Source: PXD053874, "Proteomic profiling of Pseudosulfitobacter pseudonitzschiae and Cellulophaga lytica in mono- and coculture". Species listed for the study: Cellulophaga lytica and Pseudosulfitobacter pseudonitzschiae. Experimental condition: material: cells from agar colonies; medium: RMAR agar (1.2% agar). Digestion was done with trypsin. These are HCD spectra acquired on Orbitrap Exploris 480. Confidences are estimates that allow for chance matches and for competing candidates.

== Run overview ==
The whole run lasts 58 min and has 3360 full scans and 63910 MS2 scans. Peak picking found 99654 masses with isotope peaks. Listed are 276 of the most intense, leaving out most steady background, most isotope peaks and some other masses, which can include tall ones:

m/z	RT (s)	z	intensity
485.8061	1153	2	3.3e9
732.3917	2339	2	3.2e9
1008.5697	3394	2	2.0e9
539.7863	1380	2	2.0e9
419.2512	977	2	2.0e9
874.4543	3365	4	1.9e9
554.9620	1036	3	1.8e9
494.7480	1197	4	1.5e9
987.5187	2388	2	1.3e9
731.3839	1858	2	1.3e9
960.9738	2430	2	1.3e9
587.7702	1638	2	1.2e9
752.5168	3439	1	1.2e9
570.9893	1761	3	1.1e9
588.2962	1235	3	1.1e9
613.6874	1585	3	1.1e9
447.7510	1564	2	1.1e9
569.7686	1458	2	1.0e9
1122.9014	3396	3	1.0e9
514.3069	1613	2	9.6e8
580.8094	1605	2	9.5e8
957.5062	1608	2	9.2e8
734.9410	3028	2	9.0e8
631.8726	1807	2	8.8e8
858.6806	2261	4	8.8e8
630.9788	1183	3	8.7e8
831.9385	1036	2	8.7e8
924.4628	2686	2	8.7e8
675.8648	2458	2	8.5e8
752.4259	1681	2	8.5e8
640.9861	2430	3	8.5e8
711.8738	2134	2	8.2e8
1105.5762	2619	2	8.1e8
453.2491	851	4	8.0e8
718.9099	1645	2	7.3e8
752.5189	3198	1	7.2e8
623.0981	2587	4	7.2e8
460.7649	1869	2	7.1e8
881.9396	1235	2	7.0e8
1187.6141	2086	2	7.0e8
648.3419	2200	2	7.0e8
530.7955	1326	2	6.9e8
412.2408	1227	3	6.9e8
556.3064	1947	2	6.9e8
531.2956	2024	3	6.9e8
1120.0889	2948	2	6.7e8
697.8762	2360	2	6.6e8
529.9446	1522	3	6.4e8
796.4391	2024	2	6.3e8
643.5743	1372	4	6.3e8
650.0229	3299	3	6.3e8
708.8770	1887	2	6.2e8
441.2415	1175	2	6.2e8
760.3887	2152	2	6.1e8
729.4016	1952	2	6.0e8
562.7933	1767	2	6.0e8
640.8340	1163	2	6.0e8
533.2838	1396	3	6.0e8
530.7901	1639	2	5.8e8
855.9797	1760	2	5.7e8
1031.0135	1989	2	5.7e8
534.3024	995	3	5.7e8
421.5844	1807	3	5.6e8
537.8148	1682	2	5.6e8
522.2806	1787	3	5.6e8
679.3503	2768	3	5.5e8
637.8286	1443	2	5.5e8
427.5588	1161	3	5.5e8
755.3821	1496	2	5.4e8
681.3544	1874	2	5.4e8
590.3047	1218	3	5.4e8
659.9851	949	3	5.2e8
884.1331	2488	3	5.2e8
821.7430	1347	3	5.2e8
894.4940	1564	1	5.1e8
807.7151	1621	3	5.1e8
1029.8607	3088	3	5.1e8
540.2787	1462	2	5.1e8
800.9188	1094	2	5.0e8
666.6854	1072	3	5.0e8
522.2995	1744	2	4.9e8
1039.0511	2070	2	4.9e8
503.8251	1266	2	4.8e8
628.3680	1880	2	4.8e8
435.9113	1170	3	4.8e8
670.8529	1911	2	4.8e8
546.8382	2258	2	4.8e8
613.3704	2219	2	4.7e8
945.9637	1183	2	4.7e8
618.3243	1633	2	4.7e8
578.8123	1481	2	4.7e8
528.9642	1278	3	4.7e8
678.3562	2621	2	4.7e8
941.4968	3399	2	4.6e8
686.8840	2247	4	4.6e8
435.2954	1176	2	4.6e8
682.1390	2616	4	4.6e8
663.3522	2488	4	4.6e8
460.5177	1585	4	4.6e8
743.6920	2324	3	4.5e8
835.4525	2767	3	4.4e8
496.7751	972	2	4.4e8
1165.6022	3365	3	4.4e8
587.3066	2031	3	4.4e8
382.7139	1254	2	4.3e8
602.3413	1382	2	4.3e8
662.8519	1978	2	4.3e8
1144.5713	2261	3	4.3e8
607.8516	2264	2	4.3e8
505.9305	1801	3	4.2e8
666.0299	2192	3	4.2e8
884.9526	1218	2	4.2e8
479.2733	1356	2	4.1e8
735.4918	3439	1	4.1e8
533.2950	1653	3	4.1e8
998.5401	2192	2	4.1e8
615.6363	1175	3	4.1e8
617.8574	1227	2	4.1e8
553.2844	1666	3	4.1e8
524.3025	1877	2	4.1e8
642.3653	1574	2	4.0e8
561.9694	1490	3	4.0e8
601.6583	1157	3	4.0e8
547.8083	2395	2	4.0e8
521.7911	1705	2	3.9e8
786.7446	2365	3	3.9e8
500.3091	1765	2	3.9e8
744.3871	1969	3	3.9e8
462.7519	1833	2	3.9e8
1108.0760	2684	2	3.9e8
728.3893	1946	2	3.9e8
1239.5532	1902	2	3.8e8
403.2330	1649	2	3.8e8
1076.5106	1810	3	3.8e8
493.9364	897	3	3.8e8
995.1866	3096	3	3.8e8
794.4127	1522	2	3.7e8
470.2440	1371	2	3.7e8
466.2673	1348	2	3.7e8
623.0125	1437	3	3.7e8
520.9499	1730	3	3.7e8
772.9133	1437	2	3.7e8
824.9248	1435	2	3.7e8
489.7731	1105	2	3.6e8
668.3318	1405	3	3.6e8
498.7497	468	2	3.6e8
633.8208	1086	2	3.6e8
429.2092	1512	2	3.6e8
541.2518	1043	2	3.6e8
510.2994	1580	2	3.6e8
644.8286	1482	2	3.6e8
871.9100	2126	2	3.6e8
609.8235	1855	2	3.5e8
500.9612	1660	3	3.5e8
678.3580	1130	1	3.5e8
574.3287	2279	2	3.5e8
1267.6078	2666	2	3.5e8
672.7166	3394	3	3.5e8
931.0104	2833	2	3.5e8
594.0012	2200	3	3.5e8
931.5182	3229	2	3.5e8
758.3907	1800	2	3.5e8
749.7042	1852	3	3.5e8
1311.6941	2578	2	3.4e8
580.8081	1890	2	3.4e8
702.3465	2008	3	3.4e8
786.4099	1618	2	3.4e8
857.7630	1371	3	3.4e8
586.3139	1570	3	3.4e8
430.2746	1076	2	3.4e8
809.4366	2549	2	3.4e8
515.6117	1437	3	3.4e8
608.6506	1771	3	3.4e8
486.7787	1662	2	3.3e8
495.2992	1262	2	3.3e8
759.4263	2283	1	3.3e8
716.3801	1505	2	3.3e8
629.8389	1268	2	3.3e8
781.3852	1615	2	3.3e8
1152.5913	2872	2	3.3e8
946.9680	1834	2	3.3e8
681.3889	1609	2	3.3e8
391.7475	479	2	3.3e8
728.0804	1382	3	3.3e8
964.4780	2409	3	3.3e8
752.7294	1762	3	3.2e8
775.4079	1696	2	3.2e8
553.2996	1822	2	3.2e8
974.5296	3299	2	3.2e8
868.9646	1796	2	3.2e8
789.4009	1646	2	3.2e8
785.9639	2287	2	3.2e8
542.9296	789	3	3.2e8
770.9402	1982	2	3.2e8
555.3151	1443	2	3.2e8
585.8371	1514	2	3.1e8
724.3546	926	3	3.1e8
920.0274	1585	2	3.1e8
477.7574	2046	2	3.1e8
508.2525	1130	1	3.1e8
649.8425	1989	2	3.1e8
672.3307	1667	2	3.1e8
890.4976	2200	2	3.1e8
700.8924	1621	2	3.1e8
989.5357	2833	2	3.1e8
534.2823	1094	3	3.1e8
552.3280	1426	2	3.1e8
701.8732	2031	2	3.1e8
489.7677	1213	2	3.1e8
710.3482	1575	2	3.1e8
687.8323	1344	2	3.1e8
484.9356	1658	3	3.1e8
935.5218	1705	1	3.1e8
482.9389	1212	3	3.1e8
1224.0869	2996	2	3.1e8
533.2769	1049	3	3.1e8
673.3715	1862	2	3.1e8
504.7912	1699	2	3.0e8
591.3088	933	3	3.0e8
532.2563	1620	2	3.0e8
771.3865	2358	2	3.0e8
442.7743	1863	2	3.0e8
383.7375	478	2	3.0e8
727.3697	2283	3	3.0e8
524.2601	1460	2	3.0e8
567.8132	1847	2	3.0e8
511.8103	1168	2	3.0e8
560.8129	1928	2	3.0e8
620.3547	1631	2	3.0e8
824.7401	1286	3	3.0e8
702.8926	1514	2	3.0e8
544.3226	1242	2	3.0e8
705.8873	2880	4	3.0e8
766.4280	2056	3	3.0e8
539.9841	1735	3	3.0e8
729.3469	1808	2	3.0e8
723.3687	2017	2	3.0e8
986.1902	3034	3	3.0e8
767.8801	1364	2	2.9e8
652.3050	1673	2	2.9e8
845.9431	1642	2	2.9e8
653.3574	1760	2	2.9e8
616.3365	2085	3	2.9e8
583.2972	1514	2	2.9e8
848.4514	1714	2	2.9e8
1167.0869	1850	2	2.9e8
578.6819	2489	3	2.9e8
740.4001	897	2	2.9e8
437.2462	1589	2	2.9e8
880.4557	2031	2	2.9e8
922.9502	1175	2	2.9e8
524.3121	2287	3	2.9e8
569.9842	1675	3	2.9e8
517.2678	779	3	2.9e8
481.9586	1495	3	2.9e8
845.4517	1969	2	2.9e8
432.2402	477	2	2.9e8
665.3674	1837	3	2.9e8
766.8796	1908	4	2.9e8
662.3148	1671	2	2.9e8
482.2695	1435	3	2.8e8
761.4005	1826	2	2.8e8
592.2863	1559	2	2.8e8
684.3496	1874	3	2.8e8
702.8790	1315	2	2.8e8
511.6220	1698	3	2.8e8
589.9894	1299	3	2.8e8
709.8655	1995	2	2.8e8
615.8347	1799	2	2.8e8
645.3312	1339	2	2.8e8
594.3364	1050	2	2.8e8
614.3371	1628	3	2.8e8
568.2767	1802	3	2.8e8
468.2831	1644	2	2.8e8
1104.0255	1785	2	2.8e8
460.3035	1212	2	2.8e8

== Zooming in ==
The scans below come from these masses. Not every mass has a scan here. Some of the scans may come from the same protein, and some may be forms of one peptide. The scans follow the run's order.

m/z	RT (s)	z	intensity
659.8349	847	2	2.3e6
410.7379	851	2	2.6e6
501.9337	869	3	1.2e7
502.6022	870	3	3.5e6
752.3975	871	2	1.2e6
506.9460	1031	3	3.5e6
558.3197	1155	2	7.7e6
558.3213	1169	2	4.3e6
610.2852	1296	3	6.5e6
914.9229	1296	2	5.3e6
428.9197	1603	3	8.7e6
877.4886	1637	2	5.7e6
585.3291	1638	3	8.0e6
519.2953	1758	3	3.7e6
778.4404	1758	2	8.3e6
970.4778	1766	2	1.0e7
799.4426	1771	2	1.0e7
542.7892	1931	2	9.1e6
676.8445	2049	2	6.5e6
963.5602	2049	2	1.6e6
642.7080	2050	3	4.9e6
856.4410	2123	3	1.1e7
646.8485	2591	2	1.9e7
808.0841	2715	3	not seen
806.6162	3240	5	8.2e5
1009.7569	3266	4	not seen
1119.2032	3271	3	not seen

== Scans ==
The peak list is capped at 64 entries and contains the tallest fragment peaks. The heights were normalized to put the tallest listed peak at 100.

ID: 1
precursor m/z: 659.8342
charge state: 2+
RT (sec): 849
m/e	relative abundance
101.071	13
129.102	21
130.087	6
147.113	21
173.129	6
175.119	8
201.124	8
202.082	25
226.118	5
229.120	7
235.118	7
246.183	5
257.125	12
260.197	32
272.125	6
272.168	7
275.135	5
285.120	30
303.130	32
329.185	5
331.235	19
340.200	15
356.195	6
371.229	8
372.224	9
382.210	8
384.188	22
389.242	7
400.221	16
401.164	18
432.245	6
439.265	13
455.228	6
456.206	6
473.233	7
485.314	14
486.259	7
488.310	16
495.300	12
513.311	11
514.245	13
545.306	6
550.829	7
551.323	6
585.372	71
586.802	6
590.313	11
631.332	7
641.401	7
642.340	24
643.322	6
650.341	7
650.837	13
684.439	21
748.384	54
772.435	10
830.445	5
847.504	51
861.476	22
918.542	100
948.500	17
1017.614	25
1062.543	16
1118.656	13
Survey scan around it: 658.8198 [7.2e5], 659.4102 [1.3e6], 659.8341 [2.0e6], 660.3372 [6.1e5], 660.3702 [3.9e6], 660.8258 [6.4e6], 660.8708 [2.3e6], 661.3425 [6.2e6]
Proposed peptide: AGQNSISASDQIK (confidence 99%)
Protein: Acriflavin resistance protein (Celly_1678, F0RAU6)
Fragment ions:
748.384: y7
260.197: y2
861.476: y8
129.102: y1-18
147.113: y1
948.500: y9
1062.543: y10
101.071: a2
257.125: b3
590.313: y5
371.229: y3-17
486.259: y4-17
130.087: y1-17
586.802: y11-18^2

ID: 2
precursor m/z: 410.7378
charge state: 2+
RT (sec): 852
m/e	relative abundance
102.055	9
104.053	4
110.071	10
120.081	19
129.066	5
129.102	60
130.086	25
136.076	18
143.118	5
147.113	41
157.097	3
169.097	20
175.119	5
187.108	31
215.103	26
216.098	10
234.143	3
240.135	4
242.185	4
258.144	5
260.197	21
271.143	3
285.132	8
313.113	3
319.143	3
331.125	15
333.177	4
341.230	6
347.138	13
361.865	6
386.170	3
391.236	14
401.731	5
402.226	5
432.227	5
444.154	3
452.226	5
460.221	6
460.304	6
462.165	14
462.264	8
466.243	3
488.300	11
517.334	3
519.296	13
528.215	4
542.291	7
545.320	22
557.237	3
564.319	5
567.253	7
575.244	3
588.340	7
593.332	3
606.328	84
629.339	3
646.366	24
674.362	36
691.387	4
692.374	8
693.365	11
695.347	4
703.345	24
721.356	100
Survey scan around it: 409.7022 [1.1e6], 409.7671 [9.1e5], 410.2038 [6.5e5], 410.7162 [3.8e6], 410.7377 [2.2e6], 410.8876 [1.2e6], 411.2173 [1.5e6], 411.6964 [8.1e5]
Proposed peptide: RALFGEK (confidence 90%); RAIFGEK (confidence 5%)
Mass alone cannot separate the I and L versions.
Protein: Acriflavin resistance protein (Celly_1678, F0RAU6)
Fragment ions under the best match:
129.102: y1-18
147.113: y1
674.362: b6
130.086: y1-17
646.366: a6
545.320: b5
120.081: Imm-F
488.300: b4
102.055: Imm-E
341.230: b3
460.304: a4
401.731: parent-18^2
402.226: parent-17^2
258.144: y2-18
333.177: y3
593.332: y5
Further peaks fit a co-eluting peptide: VDSGAMLK/2 at m/z 410.72, with b2 215.103, y2 260.197, y3 391.236, y5 519.296, y6 606.328, y7 721.356

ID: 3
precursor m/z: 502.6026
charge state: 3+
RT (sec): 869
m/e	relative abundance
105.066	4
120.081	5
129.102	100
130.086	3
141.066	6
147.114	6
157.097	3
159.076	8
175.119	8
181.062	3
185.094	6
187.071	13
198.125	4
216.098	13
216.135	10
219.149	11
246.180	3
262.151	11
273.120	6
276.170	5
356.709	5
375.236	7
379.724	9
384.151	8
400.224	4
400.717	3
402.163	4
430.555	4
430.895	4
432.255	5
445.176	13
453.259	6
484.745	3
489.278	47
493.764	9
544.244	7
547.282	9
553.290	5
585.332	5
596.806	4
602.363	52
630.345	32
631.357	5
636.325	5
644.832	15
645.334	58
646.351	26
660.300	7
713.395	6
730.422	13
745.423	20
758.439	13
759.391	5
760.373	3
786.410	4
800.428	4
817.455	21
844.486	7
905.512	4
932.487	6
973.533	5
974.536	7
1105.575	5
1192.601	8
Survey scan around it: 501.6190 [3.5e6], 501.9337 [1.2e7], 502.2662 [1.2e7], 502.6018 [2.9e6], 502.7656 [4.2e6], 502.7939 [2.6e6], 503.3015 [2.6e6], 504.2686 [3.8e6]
Proposed peptide: SKPSMEVVVDREK via the M+2 peak (confidence 99%)
Protein: Acriflavin resistance protein (Celly_1678, F0RAU6)
Fragment ions:
129.102: y1-18
645.334: y11^2 M+1
646.351: y5
745.423: y6
644.832: y11^2
216.135: b2
547.282: y4
844.486: y7
974.536: y8 M+1
660.300: b6
147.114: y1
973.533: y8
636.325: y11-17^2
432.255: y3
198.125: b2-18
400.224: b4
157.097: b3^2
130.086: y1-17

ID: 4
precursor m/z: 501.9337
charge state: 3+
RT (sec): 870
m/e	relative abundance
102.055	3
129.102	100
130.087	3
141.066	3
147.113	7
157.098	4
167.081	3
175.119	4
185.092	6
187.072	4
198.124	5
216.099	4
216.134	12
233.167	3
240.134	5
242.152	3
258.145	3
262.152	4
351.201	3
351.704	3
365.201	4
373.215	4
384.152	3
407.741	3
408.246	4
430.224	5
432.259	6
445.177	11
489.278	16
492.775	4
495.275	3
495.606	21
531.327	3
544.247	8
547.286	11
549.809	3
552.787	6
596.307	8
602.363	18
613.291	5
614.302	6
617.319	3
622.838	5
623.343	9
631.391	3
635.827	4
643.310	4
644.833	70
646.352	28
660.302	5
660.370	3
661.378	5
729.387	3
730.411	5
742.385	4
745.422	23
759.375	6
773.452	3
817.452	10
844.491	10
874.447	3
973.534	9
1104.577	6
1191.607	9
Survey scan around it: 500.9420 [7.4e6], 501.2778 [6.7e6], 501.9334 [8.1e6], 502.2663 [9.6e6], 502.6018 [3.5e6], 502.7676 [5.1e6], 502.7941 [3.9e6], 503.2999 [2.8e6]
Proposed peptide: SKPSMEVVVDREK (confidence 99%)
Protein: Acriflavin resistance protein (Celly_1678, F0RAU6)
Fragment ions:
129.102: y1-18
644.833: y11^2
646.352: y5
745.422: y6
216.134: b2
547.286: y4
445.177: internal PSME
844.491: y7
973.534: y8
1191.607: y10
596.307: y10^2
544.247: internal PSMEV
147.113: y1
432.259: y3
1104.577: y9
759.375: b7
552.787: y9^2
185.092: internal PS
198.124: b2-18
430.224: y11^3
660.302: b6
643.310: internal PSMEVV
373.215: y6^2
635.827: y11-18^2
157.098: b3^2
130.087: y1-17
102.055: Imm-E
258.145: y2-18
167.081: internal PS-18

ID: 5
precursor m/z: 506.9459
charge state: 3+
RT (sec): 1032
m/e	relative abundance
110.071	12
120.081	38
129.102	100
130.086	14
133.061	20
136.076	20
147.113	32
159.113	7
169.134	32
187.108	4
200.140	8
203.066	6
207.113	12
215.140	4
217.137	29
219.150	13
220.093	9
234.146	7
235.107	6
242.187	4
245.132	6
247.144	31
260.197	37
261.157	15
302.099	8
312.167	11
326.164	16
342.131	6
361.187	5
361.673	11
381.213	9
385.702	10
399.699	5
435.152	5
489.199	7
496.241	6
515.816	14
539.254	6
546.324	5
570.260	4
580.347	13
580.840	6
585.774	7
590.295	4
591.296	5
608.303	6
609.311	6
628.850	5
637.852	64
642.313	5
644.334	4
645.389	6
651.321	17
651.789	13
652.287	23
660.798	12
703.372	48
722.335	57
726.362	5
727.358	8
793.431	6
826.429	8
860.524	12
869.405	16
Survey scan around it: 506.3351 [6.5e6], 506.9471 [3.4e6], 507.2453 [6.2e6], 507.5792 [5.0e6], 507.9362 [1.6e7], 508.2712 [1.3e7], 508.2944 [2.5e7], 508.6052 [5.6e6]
Proposed peptide: LMDEGLSKVEAAKK (confidence 99%)
Protein: Acriflavin resistance protein (Celly_1678, F0RAU6)
Fragment ions:
129.102: y1-18
637.852: y12^2
703.372: y13^2
147.113: y1
217.137: a2
515.816: y10^2
130.086: y1-17
860.524: y8
302.099: internal DEG
489.199: b4
645.389: y6
245.132: b2
546.324: y5
628.850: y12-18^2

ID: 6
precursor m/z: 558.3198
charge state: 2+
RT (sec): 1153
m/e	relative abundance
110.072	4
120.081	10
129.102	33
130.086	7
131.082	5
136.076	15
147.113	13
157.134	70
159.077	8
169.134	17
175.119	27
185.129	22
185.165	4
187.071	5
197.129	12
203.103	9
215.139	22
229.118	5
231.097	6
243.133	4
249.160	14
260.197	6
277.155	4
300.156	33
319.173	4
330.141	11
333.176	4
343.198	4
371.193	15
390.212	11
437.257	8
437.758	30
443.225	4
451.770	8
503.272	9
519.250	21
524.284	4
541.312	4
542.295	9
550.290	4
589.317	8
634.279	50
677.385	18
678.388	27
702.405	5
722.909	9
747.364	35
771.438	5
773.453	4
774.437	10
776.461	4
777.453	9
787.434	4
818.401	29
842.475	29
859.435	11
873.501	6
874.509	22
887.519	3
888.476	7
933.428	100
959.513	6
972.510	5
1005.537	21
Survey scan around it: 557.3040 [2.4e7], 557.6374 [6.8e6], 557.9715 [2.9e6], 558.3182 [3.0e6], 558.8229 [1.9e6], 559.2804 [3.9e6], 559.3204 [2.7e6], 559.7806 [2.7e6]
Proposed peptide: EIPVSAVATTK (confidence 90%)
Protein: Acriflavin resistance protein (Celly_1678, F0RAU6)
Fragment ions:
129.102: y1-18
678.388: b7-18
215.139: a2
677.385: y7
147.113: y1
437.257: y9^2
130.086: y1-17
873.501: y9
776.461: y8
243.133: b2
Further peaks fit a co-eluting peptide: AIDALDEAGSR/2 at m/z 559.28, with y1 175.119, b2 185.129, b3 300.156, y3 319.173, b4 371.193, y4 390.212, y5 519.250, y6 634.279, y7 747.364, y8 818.401, y9 933.428

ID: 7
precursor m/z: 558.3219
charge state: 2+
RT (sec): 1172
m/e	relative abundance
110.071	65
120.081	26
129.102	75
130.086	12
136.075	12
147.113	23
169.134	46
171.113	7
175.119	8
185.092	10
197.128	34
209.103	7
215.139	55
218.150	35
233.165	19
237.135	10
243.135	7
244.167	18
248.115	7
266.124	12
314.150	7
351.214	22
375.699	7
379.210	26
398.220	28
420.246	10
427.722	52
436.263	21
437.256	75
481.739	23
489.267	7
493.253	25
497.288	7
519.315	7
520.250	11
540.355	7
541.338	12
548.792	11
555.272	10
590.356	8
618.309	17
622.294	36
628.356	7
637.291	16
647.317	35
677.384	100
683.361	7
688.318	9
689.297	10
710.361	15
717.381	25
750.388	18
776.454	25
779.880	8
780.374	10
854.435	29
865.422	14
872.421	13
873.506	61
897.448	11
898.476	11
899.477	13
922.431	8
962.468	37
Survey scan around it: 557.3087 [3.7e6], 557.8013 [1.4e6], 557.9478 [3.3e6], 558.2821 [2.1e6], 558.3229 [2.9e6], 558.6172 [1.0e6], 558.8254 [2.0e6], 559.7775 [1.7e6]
The same precursor as scan 6 and at about the same time. The peaks in common include that scan's b2, y1, y7, y8, y9 and y9^2.
Proposed peptide: EIPVSAVATTK (confidence 99%)
Protein: Acriflavin resistance protein (Celly_1678, F0RAU6)
Fragment ions:
677.384: y7
437.256: y9^2
129.102: y1-18
873.506: y9
215.139: a2
776.454: y8
147.113: y1
130.086: y1-17
420.246: y4
590.356: y6
243.135: b2
519.315: y5
Further peaks fit a co-eluting peptide: IGAHPSFPDKENFGR/3 at m/z 557.95, with b2 171.113, y1 175.119, b4 379.210, y4 493.253, y5 622.294, b7 710.361, y6 750.388, y7 865.422, y8 962.468

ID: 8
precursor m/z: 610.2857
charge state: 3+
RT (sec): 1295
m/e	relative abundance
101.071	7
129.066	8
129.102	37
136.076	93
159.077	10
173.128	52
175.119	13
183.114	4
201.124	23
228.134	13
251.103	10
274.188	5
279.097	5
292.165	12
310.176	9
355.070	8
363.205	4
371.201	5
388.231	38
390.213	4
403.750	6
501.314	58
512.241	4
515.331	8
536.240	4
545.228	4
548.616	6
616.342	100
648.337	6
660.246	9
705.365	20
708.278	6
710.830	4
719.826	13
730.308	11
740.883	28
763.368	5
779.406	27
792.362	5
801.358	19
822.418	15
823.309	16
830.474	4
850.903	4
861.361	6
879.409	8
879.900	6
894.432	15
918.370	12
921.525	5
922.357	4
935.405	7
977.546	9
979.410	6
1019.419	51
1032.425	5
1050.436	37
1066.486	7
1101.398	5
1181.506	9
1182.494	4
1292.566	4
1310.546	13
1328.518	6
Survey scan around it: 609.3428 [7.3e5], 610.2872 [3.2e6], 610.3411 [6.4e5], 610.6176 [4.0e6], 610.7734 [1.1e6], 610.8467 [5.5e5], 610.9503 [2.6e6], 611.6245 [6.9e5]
Proposed peptide: AGVYKEDGDDYDINVR (confidence 99%)
Protein: Acriflavin resistance protein (Celly_1678, F0RAU6)
Fragment ions:
616.342: y5
136.076: Imm-Y
501.314: y4
388.231: y3
1050.436: b10
779.406: y6
801.358: y13^2
894.432: y7
228.134: b3
719.826: y12^2
1310.546: y11
175.119: y1
292.165: internal YK
251.103: internal DY-28
1181.506: y10
129.066: b2
879.409: y15^2
101.071: a2
935.405: b9
1066.486: y9
1328.518: b12
648.337: b6
274.188: y2
763.368: b7
1032.425: b10-18
279.097: internal DY
371.201: y3-17

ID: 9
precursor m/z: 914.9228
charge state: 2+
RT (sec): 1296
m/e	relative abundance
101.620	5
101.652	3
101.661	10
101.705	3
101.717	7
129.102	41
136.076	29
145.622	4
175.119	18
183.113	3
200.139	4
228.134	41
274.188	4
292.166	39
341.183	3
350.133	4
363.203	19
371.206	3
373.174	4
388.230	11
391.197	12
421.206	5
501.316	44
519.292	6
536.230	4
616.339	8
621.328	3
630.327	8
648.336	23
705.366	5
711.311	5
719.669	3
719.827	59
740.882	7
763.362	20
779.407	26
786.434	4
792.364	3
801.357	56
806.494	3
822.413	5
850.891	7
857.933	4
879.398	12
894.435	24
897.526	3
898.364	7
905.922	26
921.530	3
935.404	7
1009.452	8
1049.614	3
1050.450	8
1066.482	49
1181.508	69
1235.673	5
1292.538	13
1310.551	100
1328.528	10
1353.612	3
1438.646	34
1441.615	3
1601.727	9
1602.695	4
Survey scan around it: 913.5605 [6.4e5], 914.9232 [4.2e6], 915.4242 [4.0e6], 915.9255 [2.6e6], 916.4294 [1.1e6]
Same neutral mass as scan 8, at another charge and at about the same time. Recurring here: scan 8's y6, y7, y9, y10, y11, y12^2, y13^2 and y15^2.
Proposed peptide: AGVYKEDGDDYDINVR (confidence 99%)
Protein: Acriflavin resistance protein (Celly_1678, F0RAU6)
Fragment ions:
1310.551: y11
1181.508: y10
719.827: y12^2
801.357: y13^2
1066.482: y9
501.316: y4
228.134: b3
292.166: internal YK
1438.646: y12
136.076: Imm-Y
779.407: y6
905.922: parent-18^2
894.435: y7
648.336: b6
763.362: b7
363.203: a4
175.119: y1
1292.538: y11-18
879.398: y15^2
391.197: b4
388.230: y3
1328.528: b12
630.327: b6-18
616.339: y5
1009.452: y8
850.891: y14^2
935.404: b9
519.292: b5
421.206: internal YKE
711.311: y12-17^2
200.139: a3
274.188: y2
373.174: internal KED
1441.615: b13
371.206: y3-17

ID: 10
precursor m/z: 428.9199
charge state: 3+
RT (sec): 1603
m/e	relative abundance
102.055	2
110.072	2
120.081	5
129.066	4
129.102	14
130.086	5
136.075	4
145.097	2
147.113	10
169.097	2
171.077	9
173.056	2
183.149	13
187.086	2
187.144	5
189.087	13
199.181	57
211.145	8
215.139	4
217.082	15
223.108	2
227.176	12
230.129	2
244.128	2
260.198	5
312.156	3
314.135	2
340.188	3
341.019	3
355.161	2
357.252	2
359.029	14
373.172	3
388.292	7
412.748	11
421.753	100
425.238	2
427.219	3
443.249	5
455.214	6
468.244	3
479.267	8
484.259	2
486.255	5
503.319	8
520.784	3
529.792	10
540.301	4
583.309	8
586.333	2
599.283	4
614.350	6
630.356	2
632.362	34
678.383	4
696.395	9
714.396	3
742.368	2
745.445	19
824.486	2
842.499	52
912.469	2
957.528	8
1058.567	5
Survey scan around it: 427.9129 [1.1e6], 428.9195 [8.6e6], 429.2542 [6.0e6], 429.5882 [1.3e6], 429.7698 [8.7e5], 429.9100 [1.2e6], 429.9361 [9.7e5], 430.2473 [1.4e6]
Proposed peptide: LITDPLEDKIK (confidence 99%)
Protein: Acriflavin resistance protein (Celly_1678, F0RAU6)
Fragment ions:
421.753: y7^2
199.181: a2
842.499: y7
632.362: y5
745.445: y6
217.082: internal TD
129.102: y1-18
189.087: internal TD-28
183.149: internal PL-28
227.176: b2
412.748: y7-18^2
147.113: y1
529.792: y9^2
696.395: internal PLEDKI
583.309: internal PLEDK
211.145: internal PL
957.528: y8
479.267: y8^2
503.319: y4
388.292: y3
455.214: internal DPLE
614.350: y5-18
1058.567: y9
486.255: internal LEDK
130.086: y1-17
443.249: b4
260.198: y2
187.144: internal IT-28
540.301: b5
215.139: internal IT
373.172: internal EDK
340.188: internal PLE
427.219: internal ITDP
520.784: y9-18^2
824.486: y7-18
586.333: y10^2
314.135: internal TDP
102.055: Imm-E
425.238: b4-18
355.161: internal EDK-18
244.128: internal DK

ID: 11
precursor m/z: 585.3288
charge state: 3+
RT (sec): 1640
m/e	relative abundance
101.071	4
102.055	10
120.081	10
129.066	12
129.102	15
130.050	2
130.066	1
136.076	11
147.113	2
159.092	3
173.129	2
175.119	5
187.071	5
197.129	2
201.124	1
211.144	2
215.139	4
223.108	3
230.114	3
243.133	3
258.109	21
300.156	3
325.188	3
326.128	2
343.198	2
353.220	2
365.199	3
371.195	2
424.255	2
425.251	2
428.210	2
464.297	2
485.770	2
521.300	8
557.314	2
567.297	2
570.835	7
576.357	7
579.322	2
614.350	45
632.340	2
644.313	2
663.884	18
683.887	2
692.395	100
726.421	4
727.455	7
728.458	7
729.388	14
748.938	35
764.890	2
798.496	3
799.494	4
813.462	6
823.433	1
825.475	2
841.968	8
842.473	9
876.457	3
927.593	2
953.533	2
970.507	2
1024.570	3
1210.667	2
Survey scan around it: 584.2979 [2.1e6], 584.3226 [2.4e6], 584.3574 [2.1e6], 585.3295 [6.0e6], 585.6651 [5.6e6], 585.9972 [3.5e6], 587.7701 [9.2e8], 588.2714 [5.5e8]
Proposed peptide: AGELGVSVAQVGNQLRR (confidence 99%)
Protein: Acriflavin resistance protein (Celly_1678, F0RAU6)
Fragment ions:
692.395: y13^2
614.350: y11^2
748.938: y14^2
258.109: b3
663.884: y12^2
129.066: b2
102.055: Imm-E
842.473: y16^2 M+1
521.300: y9^2
841.968: y16^2
570.835: y10^2
813.462: y15^2
187.071: internal GE
175.119: y1
215.139: internal EL-28
101.071: a2
300.156: internal GEL
230.114: a3
243.133: internal EL
1024.570: y9-17
428.210: b5
343.198: a4
825.475: y7-17
683.887: y13-17^2
953.533: y8-17
579.322: parent-18^3
371.195: b4
1210.667: y11-17

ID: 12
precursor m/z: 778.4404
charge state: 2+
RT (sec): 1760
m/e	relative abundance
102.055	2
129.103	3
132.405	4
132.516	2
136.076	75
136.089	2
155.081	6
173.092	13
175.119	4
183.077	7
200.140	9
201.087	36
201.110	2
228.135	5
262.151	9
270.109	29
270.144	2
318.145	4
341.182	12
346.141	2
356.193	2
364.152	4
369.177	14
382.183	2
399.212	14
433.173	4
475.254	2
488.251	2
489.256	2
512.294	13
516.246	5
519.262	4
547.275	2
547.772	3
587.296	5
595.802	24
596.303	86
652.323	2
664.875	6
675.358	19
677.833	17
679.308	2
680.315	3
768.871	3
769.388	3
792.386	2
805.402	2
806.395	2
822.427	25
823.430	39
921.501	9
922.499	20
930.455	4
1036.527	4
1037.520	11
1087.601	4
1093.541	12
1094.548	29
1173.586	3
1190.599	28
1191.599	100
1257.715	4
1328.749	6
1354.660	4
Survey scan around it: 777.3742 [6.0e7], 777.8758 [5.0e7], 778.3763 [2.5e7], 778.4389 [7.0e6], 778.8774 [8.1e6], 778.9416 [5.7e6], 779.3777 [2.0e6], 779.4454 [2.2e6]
Proposed peptide: NIAGIEEIKIDVNK (confidence 90%)
Protein: Acriflavin resistance protein (Celly_1678, F0RAU6)
Fragment ions:
200.140: a2
664.875: y12^2
1328.749: y12
228.135: b2
1087.601: y9
1257.715: y11
129.103: y1-18
102.055: Imm-E
356.193: b4
475.254: y4

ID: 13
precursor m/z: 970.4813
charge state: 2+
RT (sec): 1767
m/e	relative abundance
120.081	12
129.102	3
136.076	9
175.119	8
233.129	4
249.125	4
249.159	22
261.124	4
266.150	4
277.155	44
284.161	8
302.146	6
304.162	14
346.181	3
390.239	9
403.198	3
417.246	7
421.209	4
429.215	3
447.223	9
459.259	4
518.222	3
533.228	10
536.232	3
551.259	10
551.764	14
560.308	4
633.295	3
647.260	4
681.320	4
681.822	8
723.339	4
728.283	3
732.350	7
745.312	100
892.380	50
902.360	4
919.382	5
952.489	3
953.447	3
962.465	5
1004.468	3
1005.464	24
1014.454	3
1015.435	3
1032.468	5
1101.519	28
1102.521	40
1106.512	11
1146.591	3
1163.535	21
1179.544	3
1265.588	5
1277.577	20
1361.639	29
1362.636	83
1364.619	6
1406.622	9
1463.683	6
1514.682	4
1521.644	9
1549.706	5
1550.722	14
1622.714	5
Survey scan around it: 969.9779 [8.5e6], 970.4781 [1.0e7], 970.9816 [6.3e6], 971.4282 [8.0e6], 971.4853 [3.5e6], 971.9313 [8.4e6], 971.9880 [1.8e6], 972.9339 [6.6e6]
Proposed peptide: IYISTPYPGNTAEDIER via the M+1 peak (confidence 99%)
Protein: Acriflavin resistance protein (Celly_1678, F0RAU6)
Fragment ions:
1362.636: y12 M+1
277.155: b2
1102.521: y10 M+1
1361.639: y12
1101.519: y10
1005.464: y9 M+1
249.159: a2
1550.722: y14 M+1
304.162: y2
551.764: y10^2 M+1
551.259: y10^2
136.076: Imm-Y
390.239: b3
681.822: y12^2 M+1
175.119: y1
417.246: y3
732.350: y6
1549.706: y14
560.308: b5-18
459.259: b4-18
681.320: y12^2
1004.468: y9

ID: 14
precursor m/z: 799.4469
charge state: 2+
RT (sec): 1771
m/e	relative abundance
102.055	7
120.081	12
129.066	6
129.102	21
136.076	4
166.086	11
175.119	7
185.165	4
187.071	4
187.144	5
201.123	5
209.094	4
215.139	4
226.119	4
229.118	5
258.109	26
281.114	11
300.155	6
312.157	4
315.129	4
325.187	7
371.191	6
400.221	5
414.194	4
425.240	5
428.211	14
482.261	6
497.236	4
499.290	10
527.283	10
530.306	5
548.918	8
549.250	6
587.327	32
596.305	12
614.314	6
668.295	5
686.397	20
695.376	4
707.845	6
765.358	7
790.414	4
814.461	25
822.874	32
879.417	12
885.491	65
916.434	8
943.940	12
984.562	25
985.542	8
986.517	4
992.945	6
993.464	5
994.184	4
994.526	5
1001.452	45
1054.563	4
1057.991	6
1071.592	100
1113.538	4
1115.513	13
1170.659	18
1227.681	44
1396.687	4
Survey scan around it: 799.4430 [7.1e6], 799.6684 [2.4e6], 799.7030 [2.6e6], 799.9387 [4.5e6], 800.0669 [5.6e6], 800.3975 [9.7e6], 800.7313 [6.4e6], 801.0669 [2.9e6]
Compared with scan 11, the neutral mass is about 156.09 Da lighter. The peaks in common include that scan's b2, b3, b4, b5 and y1.
Proposed peptide: AGELGVSVAQVGNQLR (confidence 90%)
Protein: Acriflavin resistance protein (Celly_1678, F0RAU6)
Fragment ions:
1071.592: y10
885.491: y8
1227.681: y12
587.327: y5
258.109: b3
984.562: y9
814.461: y7
686.397: y6
1170.659: y11
428.211: b5
596.305: b7-18
527.283: b6
499.290: a6
175.119: y1
102.055: Imm-E
129.066: b2
300.155: internal GEL
614.314: b7
371.191: b4
994.526: b11-17
530.306: y4
400.221: a5
187.071: internal GE
695.376: b8-18
1054.563: y10-17

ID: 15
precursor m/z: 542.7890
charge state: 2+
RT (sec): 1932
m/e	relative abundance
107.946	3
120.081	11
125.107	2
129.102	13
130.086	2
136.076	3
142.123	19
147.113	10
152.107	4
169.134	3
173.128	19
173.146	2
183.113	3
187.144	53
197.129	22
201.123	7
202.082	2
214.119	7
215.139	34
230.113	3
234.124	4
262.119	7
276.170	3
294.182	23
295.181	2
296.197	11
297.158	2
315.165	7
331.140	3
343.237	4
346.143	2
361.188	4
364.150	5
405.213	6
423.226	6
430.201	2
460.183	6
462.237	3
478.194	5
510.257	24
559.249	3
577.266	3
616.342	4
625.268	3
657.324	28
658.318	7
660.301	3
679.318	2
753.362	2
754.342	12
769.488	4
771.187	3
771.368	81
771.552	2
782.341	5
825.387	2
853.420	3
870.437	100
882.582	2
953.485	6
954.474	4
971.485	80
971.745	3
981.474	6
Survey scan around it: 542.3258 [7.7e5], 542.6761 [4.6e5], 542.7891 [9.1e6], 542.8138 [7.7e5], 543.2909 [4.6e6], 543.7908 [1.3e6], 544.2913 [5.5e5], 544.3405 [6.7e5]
Proposed peptide: ITVNFSEFK (confidence 99%)
Protein: Acriflavin resistance protein (Celly_1678, F0RAU6)
Fragment ions:
870.437: y7
771.368: y6
971.485: y8
187.144: a2
215.139: b2
657.324: y5
510.257: y4
294.182: y2
197.129: b2-18
173.128: internal TV-28
129.102: y1-18
754.342: y6-17
120.081: Imm-F
296.197: b3-18
147.113: y1
262.119: internal NF
214.119: internal VN
201.123: internal TV
315.165: internal TVN
405.213: y3-18
423.226: y3
478.194: internal NFSE
364.150: internal FSE
361.188: internal VNF
234.124: internal NF-28
276.170: y2-18
462.237: internal TVNF
183.113: internal TV-18
753.362: y6-18
130.086: y1-17
346.143: internal FSE-18
297.158: internal TVN-18

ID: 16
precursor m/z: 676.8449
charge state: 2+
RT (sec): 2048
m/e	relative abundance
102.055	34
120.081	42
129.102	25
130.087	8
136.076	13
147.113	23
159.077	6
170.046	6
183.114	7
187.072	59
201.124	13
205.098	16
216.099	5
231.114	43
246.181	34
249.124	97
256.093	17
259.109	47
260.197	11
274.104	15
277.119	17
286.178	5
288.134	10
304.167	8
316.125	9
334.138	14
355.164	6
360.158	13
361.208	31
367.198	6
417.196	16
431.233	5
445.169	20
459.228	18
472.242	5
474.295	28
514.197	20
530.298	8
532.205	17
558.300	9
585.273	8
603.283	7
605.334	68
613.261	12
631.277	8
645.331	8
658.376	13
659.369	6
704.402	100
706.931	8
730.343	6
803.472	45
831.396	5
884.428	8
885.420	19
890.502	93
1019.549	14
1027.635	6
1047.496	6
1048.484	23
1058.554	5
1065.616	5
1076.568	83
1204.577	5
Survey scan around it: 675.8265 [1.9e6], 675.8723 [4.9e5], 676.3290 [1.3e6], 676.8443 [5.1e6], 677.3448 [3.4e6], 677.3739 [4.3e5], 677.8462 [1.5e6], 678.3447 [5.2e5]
Proposed peptide: EFGESVVMLDVK (confidence 99%)
Protein: Acriflavin resistance protein (Celly_1678, F0RAU6)
Fragment ions:
704.402: y6
249.124: a2
890.502: y8
1076.568: y10
605.334: y5
187.072: internal GE
259.109: b2-18
803.472: y7
231.114: internal VM
120.081: Imm-F
246.181: y2
102.055: a1
361.208: y3
474.295: y4
129.102: y1-18
147.113: y1
445.169: b4-18
459.228: internal VMLD
256.093: internal GES-18
532.205: b5-18
277.119: b2
205.098: internal FG
274.104: internal GES
334.138: b3
1019.549: y9
360.158: internal MLD
130.087: y1-17
631.277: b6-18
159.077: internal GE-28
730.343: b7-18
1058.554: y10-18
286.178: internal SVV

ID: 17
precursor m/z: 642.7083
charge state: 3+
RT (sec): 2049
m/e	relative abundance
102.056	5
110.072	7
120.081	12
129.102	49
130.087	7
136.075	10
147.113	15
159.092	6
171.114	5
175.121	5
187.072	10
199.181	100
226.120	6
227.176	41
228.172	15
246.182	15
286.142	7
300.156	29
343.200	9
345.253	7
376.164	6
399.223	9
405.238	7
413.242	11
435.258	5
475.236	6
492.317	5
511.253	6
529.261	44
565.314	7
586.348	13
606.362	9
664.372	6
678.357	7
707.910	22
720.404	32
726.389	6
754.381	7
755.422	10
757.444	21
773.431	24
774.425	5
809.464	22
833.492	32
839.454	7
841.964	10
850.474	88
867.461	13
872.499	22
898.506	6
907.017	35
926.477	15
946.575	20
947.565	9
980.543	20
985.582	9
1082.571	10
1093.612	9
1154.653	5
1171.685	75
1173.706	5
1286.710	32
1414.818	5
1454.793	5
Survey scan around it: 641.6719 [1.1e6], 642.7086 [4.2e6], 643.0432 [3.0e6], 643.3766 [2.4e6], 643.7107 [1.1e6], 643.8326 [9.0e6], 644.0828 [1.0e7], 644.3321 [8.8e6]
Proposed peptide: ILGEVKDPQLLNNFVVK (confidence 99%)
Protein: Acriflavin resistance protein (Celly_1678, F0RAU6)
Fragment ions:
199.181: a2
850.474: y15^2
1171.685: y10
129.102: y1-18
227.176: b2
907.017: y16^2
720.404: y6
833.492: y7
1286.710: y11
300.156: internal LGE
707.910: y12^2
757.444: y13^2
980.543: b9
946.575: y8
228.172: y2-18
246.182: y2
147.113: y1
586.348: y10^2
120.081: Imm-F
413.242: b4
841.964: y15-17^2
187.072: internal GE
755.422: b7
1093.612: b10
399.223: internal LGEV
606.362: y5
343.200: internal VKD
130.087: y1-17
286.142: internal GEV
345.253: y3
226.120: internal PQ
376.164: internal NNF
898.506: y16-17^2
1414.818: y12
102.056: Imm-E
1154.653: y10-17
492.317: y4
171.114: internal LG

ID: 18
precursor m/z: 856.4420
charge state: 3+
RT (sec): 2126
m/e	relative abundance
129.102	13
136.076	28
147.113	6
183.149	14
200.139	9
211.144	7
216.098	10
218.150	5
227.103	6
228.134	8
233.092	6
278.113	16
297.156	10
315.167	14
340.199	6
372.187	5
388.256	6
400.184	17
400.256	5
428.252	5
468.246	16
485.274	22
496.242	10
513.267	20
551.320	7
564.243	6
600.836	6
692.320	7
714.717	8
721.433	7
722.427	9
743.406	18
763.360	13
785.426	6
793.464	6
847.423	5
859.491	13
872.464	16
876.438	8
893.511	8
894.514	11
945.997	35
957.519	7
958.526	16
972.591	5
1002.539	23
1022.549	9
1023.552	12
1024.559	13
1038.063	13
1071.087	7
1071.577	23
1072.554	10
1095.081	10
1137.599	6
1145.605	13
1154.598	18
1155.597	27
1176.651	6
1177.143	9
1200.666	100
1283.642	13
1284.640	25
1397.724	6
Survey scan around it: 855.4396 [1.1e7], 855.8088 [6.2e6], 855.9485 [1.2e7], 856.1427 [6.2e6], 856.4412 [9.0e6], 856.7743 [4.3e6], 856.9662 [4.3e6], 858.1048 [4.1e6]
Proposed peptide: YNTNALFNQNIIFRDPSNGQIK (confidence 90%)
Protein: Acriflavin resistance protein (Celly_1678, F0RAU6)
Fragment ions:
945.997: y16^2
136.076: Imm-Y
1002.539: y17^2
743.406: y7
278.113: b2
872.464: y15^2
315.167: y6-17^2
1145.605: y20^2
129.102: y1-18
1038.063: y18^2
1095.081: y19^2
388.256: y3
564.243: b5
147.113: y1
428.252: y4-17

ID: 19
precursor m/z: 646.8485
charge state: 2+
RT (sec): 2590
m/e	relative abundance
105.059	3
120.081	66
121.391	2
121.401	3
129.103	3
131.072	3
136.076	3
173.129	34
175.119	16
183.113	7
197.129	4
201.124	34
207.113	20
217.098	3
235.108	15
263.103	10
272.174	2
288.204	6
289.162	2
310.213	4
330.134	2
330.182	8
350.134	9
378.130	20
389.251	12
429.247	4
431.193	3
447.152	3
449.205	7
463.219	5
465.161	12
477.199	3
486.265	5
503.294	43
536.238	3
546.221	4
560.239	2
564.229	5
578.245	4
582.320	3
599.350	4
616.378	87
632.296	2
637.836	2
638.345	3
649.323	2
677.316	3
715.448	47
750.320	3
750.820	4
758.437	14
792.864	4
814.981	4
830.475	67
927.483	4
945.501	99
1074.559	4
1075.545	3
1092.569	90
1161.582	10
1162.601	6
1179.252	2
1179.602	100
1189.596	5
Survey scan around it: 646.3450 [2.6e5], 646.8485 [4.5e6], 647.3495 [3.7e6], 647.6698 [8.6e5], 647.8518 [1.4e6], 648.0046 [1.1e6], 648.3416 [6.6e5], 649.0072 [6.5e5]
Proposed peptide: ISFDDVLNTIR (confidence 99%)
Protein: Acriflavin resistance protein (Celly_1678, F0RAU6)
Fragment ions:
1179.602: y10
945.501: y8
1092.569: y9
616.378: y5
830.475: y7
120.081: Imm-F
715.448: y6
503.294: y4
201.124: b2
173.129: a2
207.113: internal SF-28
378.130: internal FDD
175.119: y1
235.108: internal SF
389.251: y3
465.161: internal SFDD
1161.582: y10-18
263.103: internal FD
350.134: internal SFD
330.182: b3-18
183.113: b2-18
288.204: y2
463.219: b4
486.265: y4-17
1074.559: y9-18
599.350: y5-17
578.245: b5
927.483: y8-18
677.316: b6
217.098: internal SF-18
1075.545: y9-17
477.199: internal FDDV
560.239: b5-18
649.323: a6
637.836: parent-18^2

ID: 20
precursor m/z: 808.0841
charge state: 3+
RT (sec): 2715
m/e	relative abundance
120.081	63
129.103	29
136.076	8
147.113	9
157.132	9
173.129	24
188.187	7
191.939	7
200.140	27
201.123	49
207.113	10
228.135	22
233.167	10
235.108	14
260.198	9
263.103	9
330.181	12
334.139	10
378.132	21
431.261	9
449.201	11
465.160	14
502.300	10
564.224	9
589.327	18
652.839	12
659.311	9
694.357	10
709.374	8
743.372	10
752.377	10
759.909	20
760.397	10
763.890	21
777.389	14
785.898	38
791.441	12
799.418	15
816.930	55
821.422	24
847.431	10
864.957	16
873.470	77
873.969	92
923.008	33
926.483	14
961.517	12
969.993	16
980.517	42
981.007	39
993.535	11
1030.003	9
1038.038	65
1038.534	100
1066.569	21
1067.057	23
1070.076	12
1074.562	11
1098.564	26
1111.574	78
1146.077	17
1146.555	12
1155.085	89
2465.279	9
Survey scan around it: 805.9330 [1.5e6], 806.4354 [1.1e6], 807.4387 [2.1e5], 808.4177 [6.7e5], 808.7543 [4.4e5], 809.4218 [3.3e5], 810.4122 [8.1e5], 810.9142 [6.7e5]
Proposed peptide: ISFDDVLNTIRGGNVTMSAGNLK (confidence 99%)
Protein: Acriflavin resistance protein (Celly_1678, F0RAU6)
Fragment ions:
1038.534: y20^2 M+1
873.969: y17^2 M+1
1155.085: y22^2
1111.574: y21^2
873.470: y17^2
1038.038: y20^2
120.081: Imm-F
816.930: y16^2
201.123: b2
980.517: y19^2
923.008: y18^2
129.103: y1-18
200.140: internal LN-28
173.129: a2
821.422: y8
228.135: internal LN
378.132: internal FDD
759.909: y15^2
589.327: y6
1146.077: y22-18^2
864.957: y17-17^2
465.160: internal SFDD
235.108: internal SF
1146.555: y22-17^2
652.839: y13^2
330.181: b3-18
743.372: b14-17^2
502.300: y5
207.113: internal SF-28
260.198: y2
659.311: b6-18
431.261: y4
263.103: internal FD
147.113: y1
709.374: y14^2

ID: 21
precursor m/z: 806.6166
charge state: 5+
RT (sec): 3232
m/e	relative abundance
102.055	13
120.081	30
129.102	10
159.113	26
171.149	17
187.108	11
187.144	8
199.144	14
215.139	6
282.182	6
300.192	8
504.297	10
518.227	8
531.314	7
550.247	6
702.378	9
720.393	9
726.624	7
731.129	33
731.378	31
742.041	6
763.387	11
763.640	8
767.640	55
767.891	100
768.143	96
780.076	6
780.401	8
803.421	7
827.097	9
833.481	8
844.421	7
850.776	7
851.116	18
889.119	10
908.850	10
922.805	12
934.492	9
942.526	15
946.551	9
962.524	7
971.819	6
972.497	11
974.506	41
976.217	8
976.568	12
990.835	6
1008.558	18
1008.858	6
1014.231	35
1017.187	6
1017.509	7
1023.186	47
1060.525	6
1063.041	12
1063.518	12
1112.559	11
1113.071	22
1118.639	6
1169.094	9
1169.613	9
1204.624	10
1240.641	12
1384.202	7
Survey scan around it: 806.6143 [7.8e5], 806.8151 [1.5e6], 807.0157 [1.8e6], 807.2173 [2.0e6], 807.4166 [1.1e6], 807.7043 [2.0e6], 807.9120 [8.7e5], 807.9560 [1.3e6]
Proposed peptide: VVTIYSGLEPGFTDAAAIVDEIQKEMEDYKGKPSTVK (confidence 99%)
Protein: Acriflavin resistance protein (Celly_1678, F0RAU6)
Fragment ions:
1023.186: y28^3
120.081: Imm-F
1113.071: y19^2 M+1
851.116: y23^3 M+1
171.149: a2
199.144: b2
102.055: Imm-E
1063.041: y18^2
922.805: y25^3
1112.559: y19^2
1204.624: y21^2
129.102: y1-18
504.297: y9^2
889.119: y24^3
827.097: y22^3
720.393: b7
702.378: b7-18
1169.094: y20^2
300.192: b3
518.227: internal KEME
833.481: b8
803.421: y21^3
962.524: b9
850.776: y23^3
531.314: y5
742.041: y19^3
990.835: y27^3
971.819: y26^3
282.182: y8^3

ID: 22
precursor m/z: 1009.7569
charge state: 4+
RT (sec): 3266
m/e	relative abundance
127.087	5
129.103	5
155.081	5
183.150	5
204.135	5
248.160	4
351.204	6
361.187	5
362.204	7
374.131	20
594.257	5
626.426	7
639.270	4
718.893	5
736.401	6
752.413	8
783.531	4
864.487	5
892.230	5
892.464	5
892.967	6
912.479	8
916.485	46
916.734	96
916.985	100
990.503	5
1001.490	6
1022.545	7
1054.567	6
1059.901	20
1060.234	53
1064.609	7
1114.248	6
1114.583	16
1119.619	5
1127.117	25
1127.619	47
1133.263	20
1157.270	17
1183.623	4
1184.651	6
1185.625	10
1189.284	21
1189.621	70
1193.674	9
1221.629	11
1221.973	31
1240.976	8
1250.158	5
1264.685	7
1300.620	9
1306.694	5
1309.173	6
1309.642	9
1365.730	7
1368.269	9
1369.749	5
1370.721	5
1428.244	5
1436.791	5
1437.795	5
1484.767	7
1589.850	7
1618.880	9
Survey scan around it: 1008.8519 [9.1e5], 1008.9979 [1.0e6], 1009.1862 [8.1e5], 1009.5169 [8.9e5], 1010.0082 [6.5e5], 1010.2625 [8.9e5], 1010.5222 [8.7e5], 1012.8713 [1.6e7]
Proposed peptide: DSNGPPAGYPINIELEGKDYNELIATAESIKNFINTK (confidence 90%)
Protein: Acriflavin resistance protein (Celly_1678, F0RAU6)
Fragment ions:
1189.621: y32^3 M+1
1060.234: y28^3 M+1
1221.973: y33^3 M+1
1189.284: y32^3
1059.901: y28^3
374.131: b4
1133.263: y30^3
1114.583: y29^3 M+1
1221.629: y33^3
1193.674: y10
1300.620: b24^2
1264.685: y11
1365.730: y12
362.204: y3
1064.609: y9
736.401: y6
1114.248: y29^3
129.103: y1-18
1437.795: y13 M+1
1370.721: y24^2
864.487: y7
718.893: y13^2
1436.791: y13
248.160: y2
639.270: b7

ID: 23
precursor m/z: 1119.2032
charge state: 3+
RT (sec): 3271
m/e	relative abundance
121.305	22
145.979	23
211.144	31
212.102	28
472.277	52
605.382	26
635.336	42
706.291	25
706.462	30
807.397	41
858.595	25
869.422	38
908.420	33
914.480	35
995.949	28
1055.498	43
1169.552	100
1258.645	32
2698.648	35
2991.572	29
Proposed peptide: VEPNVFDLNLSEEMPIMNINFTGDYPVEK via the M+1 peak (confidence 60%); VEPN(deam)VFDLNLSEEMPIMNINFTGDYPVEK (confidence 15%); VEPNVFDLN(deam)LSEEMPIMNINFTGDYPVEK (confidence 15%)
Either deamidation, or the instrument picked a heavier isotope.
Protein: Acriflavin resistance protein (Celly_1678, F0RAU6)
Fragment ions under the best match:
1169.552: y10
472.277: y4
1055.498: y9
635.336: y5
807.397: y7
869.422: y15^2
914.480: b8
908.420: y8
211.144: internal PI
212.102: internal PN

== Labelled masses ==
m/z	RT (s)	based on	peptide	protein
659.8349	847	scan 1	AGQNSISASDQIK	Acriflavin resistance protein (F0RAU6)
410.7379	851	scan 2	RALFGEK	Acriflavin resistance protein (F0RAU6)
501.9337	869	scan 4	SKPSMEVVVDREK	Acriflavin resistance protein (F0RAU6)
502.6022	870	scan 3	SKPSMEVVVDREK via the M+2 peak	Acriflavin resistance protein (F0RAU6)
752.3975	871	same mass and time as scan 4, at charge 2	SKPSMEVVVDREK	Acriflavin resistance protein (F0RAU6)
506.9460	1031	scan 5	LMDEGLSKVEAAKK	Acriflavin resistance protein (F0RAU6)
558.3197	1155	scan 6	EIPVSAVATTK	Acriflavin resistance protein (F0RAU6)
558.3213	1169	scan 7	EIPVSAVATTK	Acriflavin resistance protein (F0RAU6)
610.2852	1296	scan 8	AGVYKEDGDDYDINVR	Acriflavin resistance protein (F0RAU6)
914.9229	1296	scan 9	AGVYKEDGDDYDINVR	Acriflavin resistance protein (F0RAU6)
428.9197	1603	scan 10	LITDPLEDKIK	Acriflavin resistance protein (F0RAU6)
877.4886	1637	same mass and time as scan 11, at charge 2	AGELGVSVAQVGNQLRR	Acriflavin resistance protein (F0RAU6)
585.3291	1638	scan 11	AGELGVSVAQVGNQLRR	Acriflavin resistance protein (F0RAU6)
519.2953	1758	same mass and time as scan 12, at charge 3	NIAGIEEIKIDVNK	Acriflavin resistance protein (F0RAU6)
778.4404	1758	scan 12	NIAGIEEIKIDVNK	Acriflavin resistance protein (F0RAU6)
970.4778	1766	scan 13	IYISTPYPGNTAEDIER via the M+1 peak	Acriflavin resistance protein (F0RAU6)
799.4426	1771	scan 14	AGELGVSVAQVGNQLR	Acriflavin resistance protein (F0RAU6)
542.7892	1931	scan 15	ITVNFSEFK	Acriflavin resistance protein (F0RAU6)
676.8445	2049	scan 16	EFGESVVMLDVK	Acriflavin resistance protein (F0RAU6)
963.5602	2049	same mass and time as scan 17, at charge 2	ILGEVKDPQLLNNFVVK	Acriflavin resistance protein (F0RAU6)
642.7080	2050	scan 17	ILGEVKDPQLLNNFVVK	Acriflavin resistance protein (F0RAU6)
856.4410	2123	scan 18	YNTNALFNQNIIFRDPSNGQIK	Acriflavin resistance protein (F0RAU6)
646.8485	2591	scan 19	ISFDDVLNTIR	Acriflavin resistance protein (F0RAU6)
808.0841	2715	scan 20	ISFDDVLNTIRGGNVTMSAGNLK	Acriflavin resistance protein (F0RAU6)
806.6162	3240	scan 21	VVTIYSGLEPGFTDAAAIVDEIQKEMEDYKGKPSTVK	Acriflavin resistance protein (F0RAU6)
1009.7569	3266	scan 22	DSNGPPAGYPINIELEGKDYNELIATAESIKNFINTK	Acriflavin resistance protein (F0RAU6)
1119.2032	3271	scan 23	VEPNVFDLNLSEEMPIMNINFTGDYPVEK via the M+1 peak (uncertain)	Acriflavin resistance protein (F0RAU6)

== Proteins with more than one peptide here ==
- Scans 1, 2, 3, 4, 5, 6, 7, 8, 9, 10, 11, 12, 13, 14, 15, 16, 17, 18, 19, 20, 21, 22 and 23: 20 peptides of Acriflavin resistance protein (Celly_1678, F0RAU6). These scans cover residues 56-83, 140-168, 213-235, 245-261, 288-299, 302-314, 426-439, 703-711, 743-845, 852-884 and 900-936 of its 1160 residues.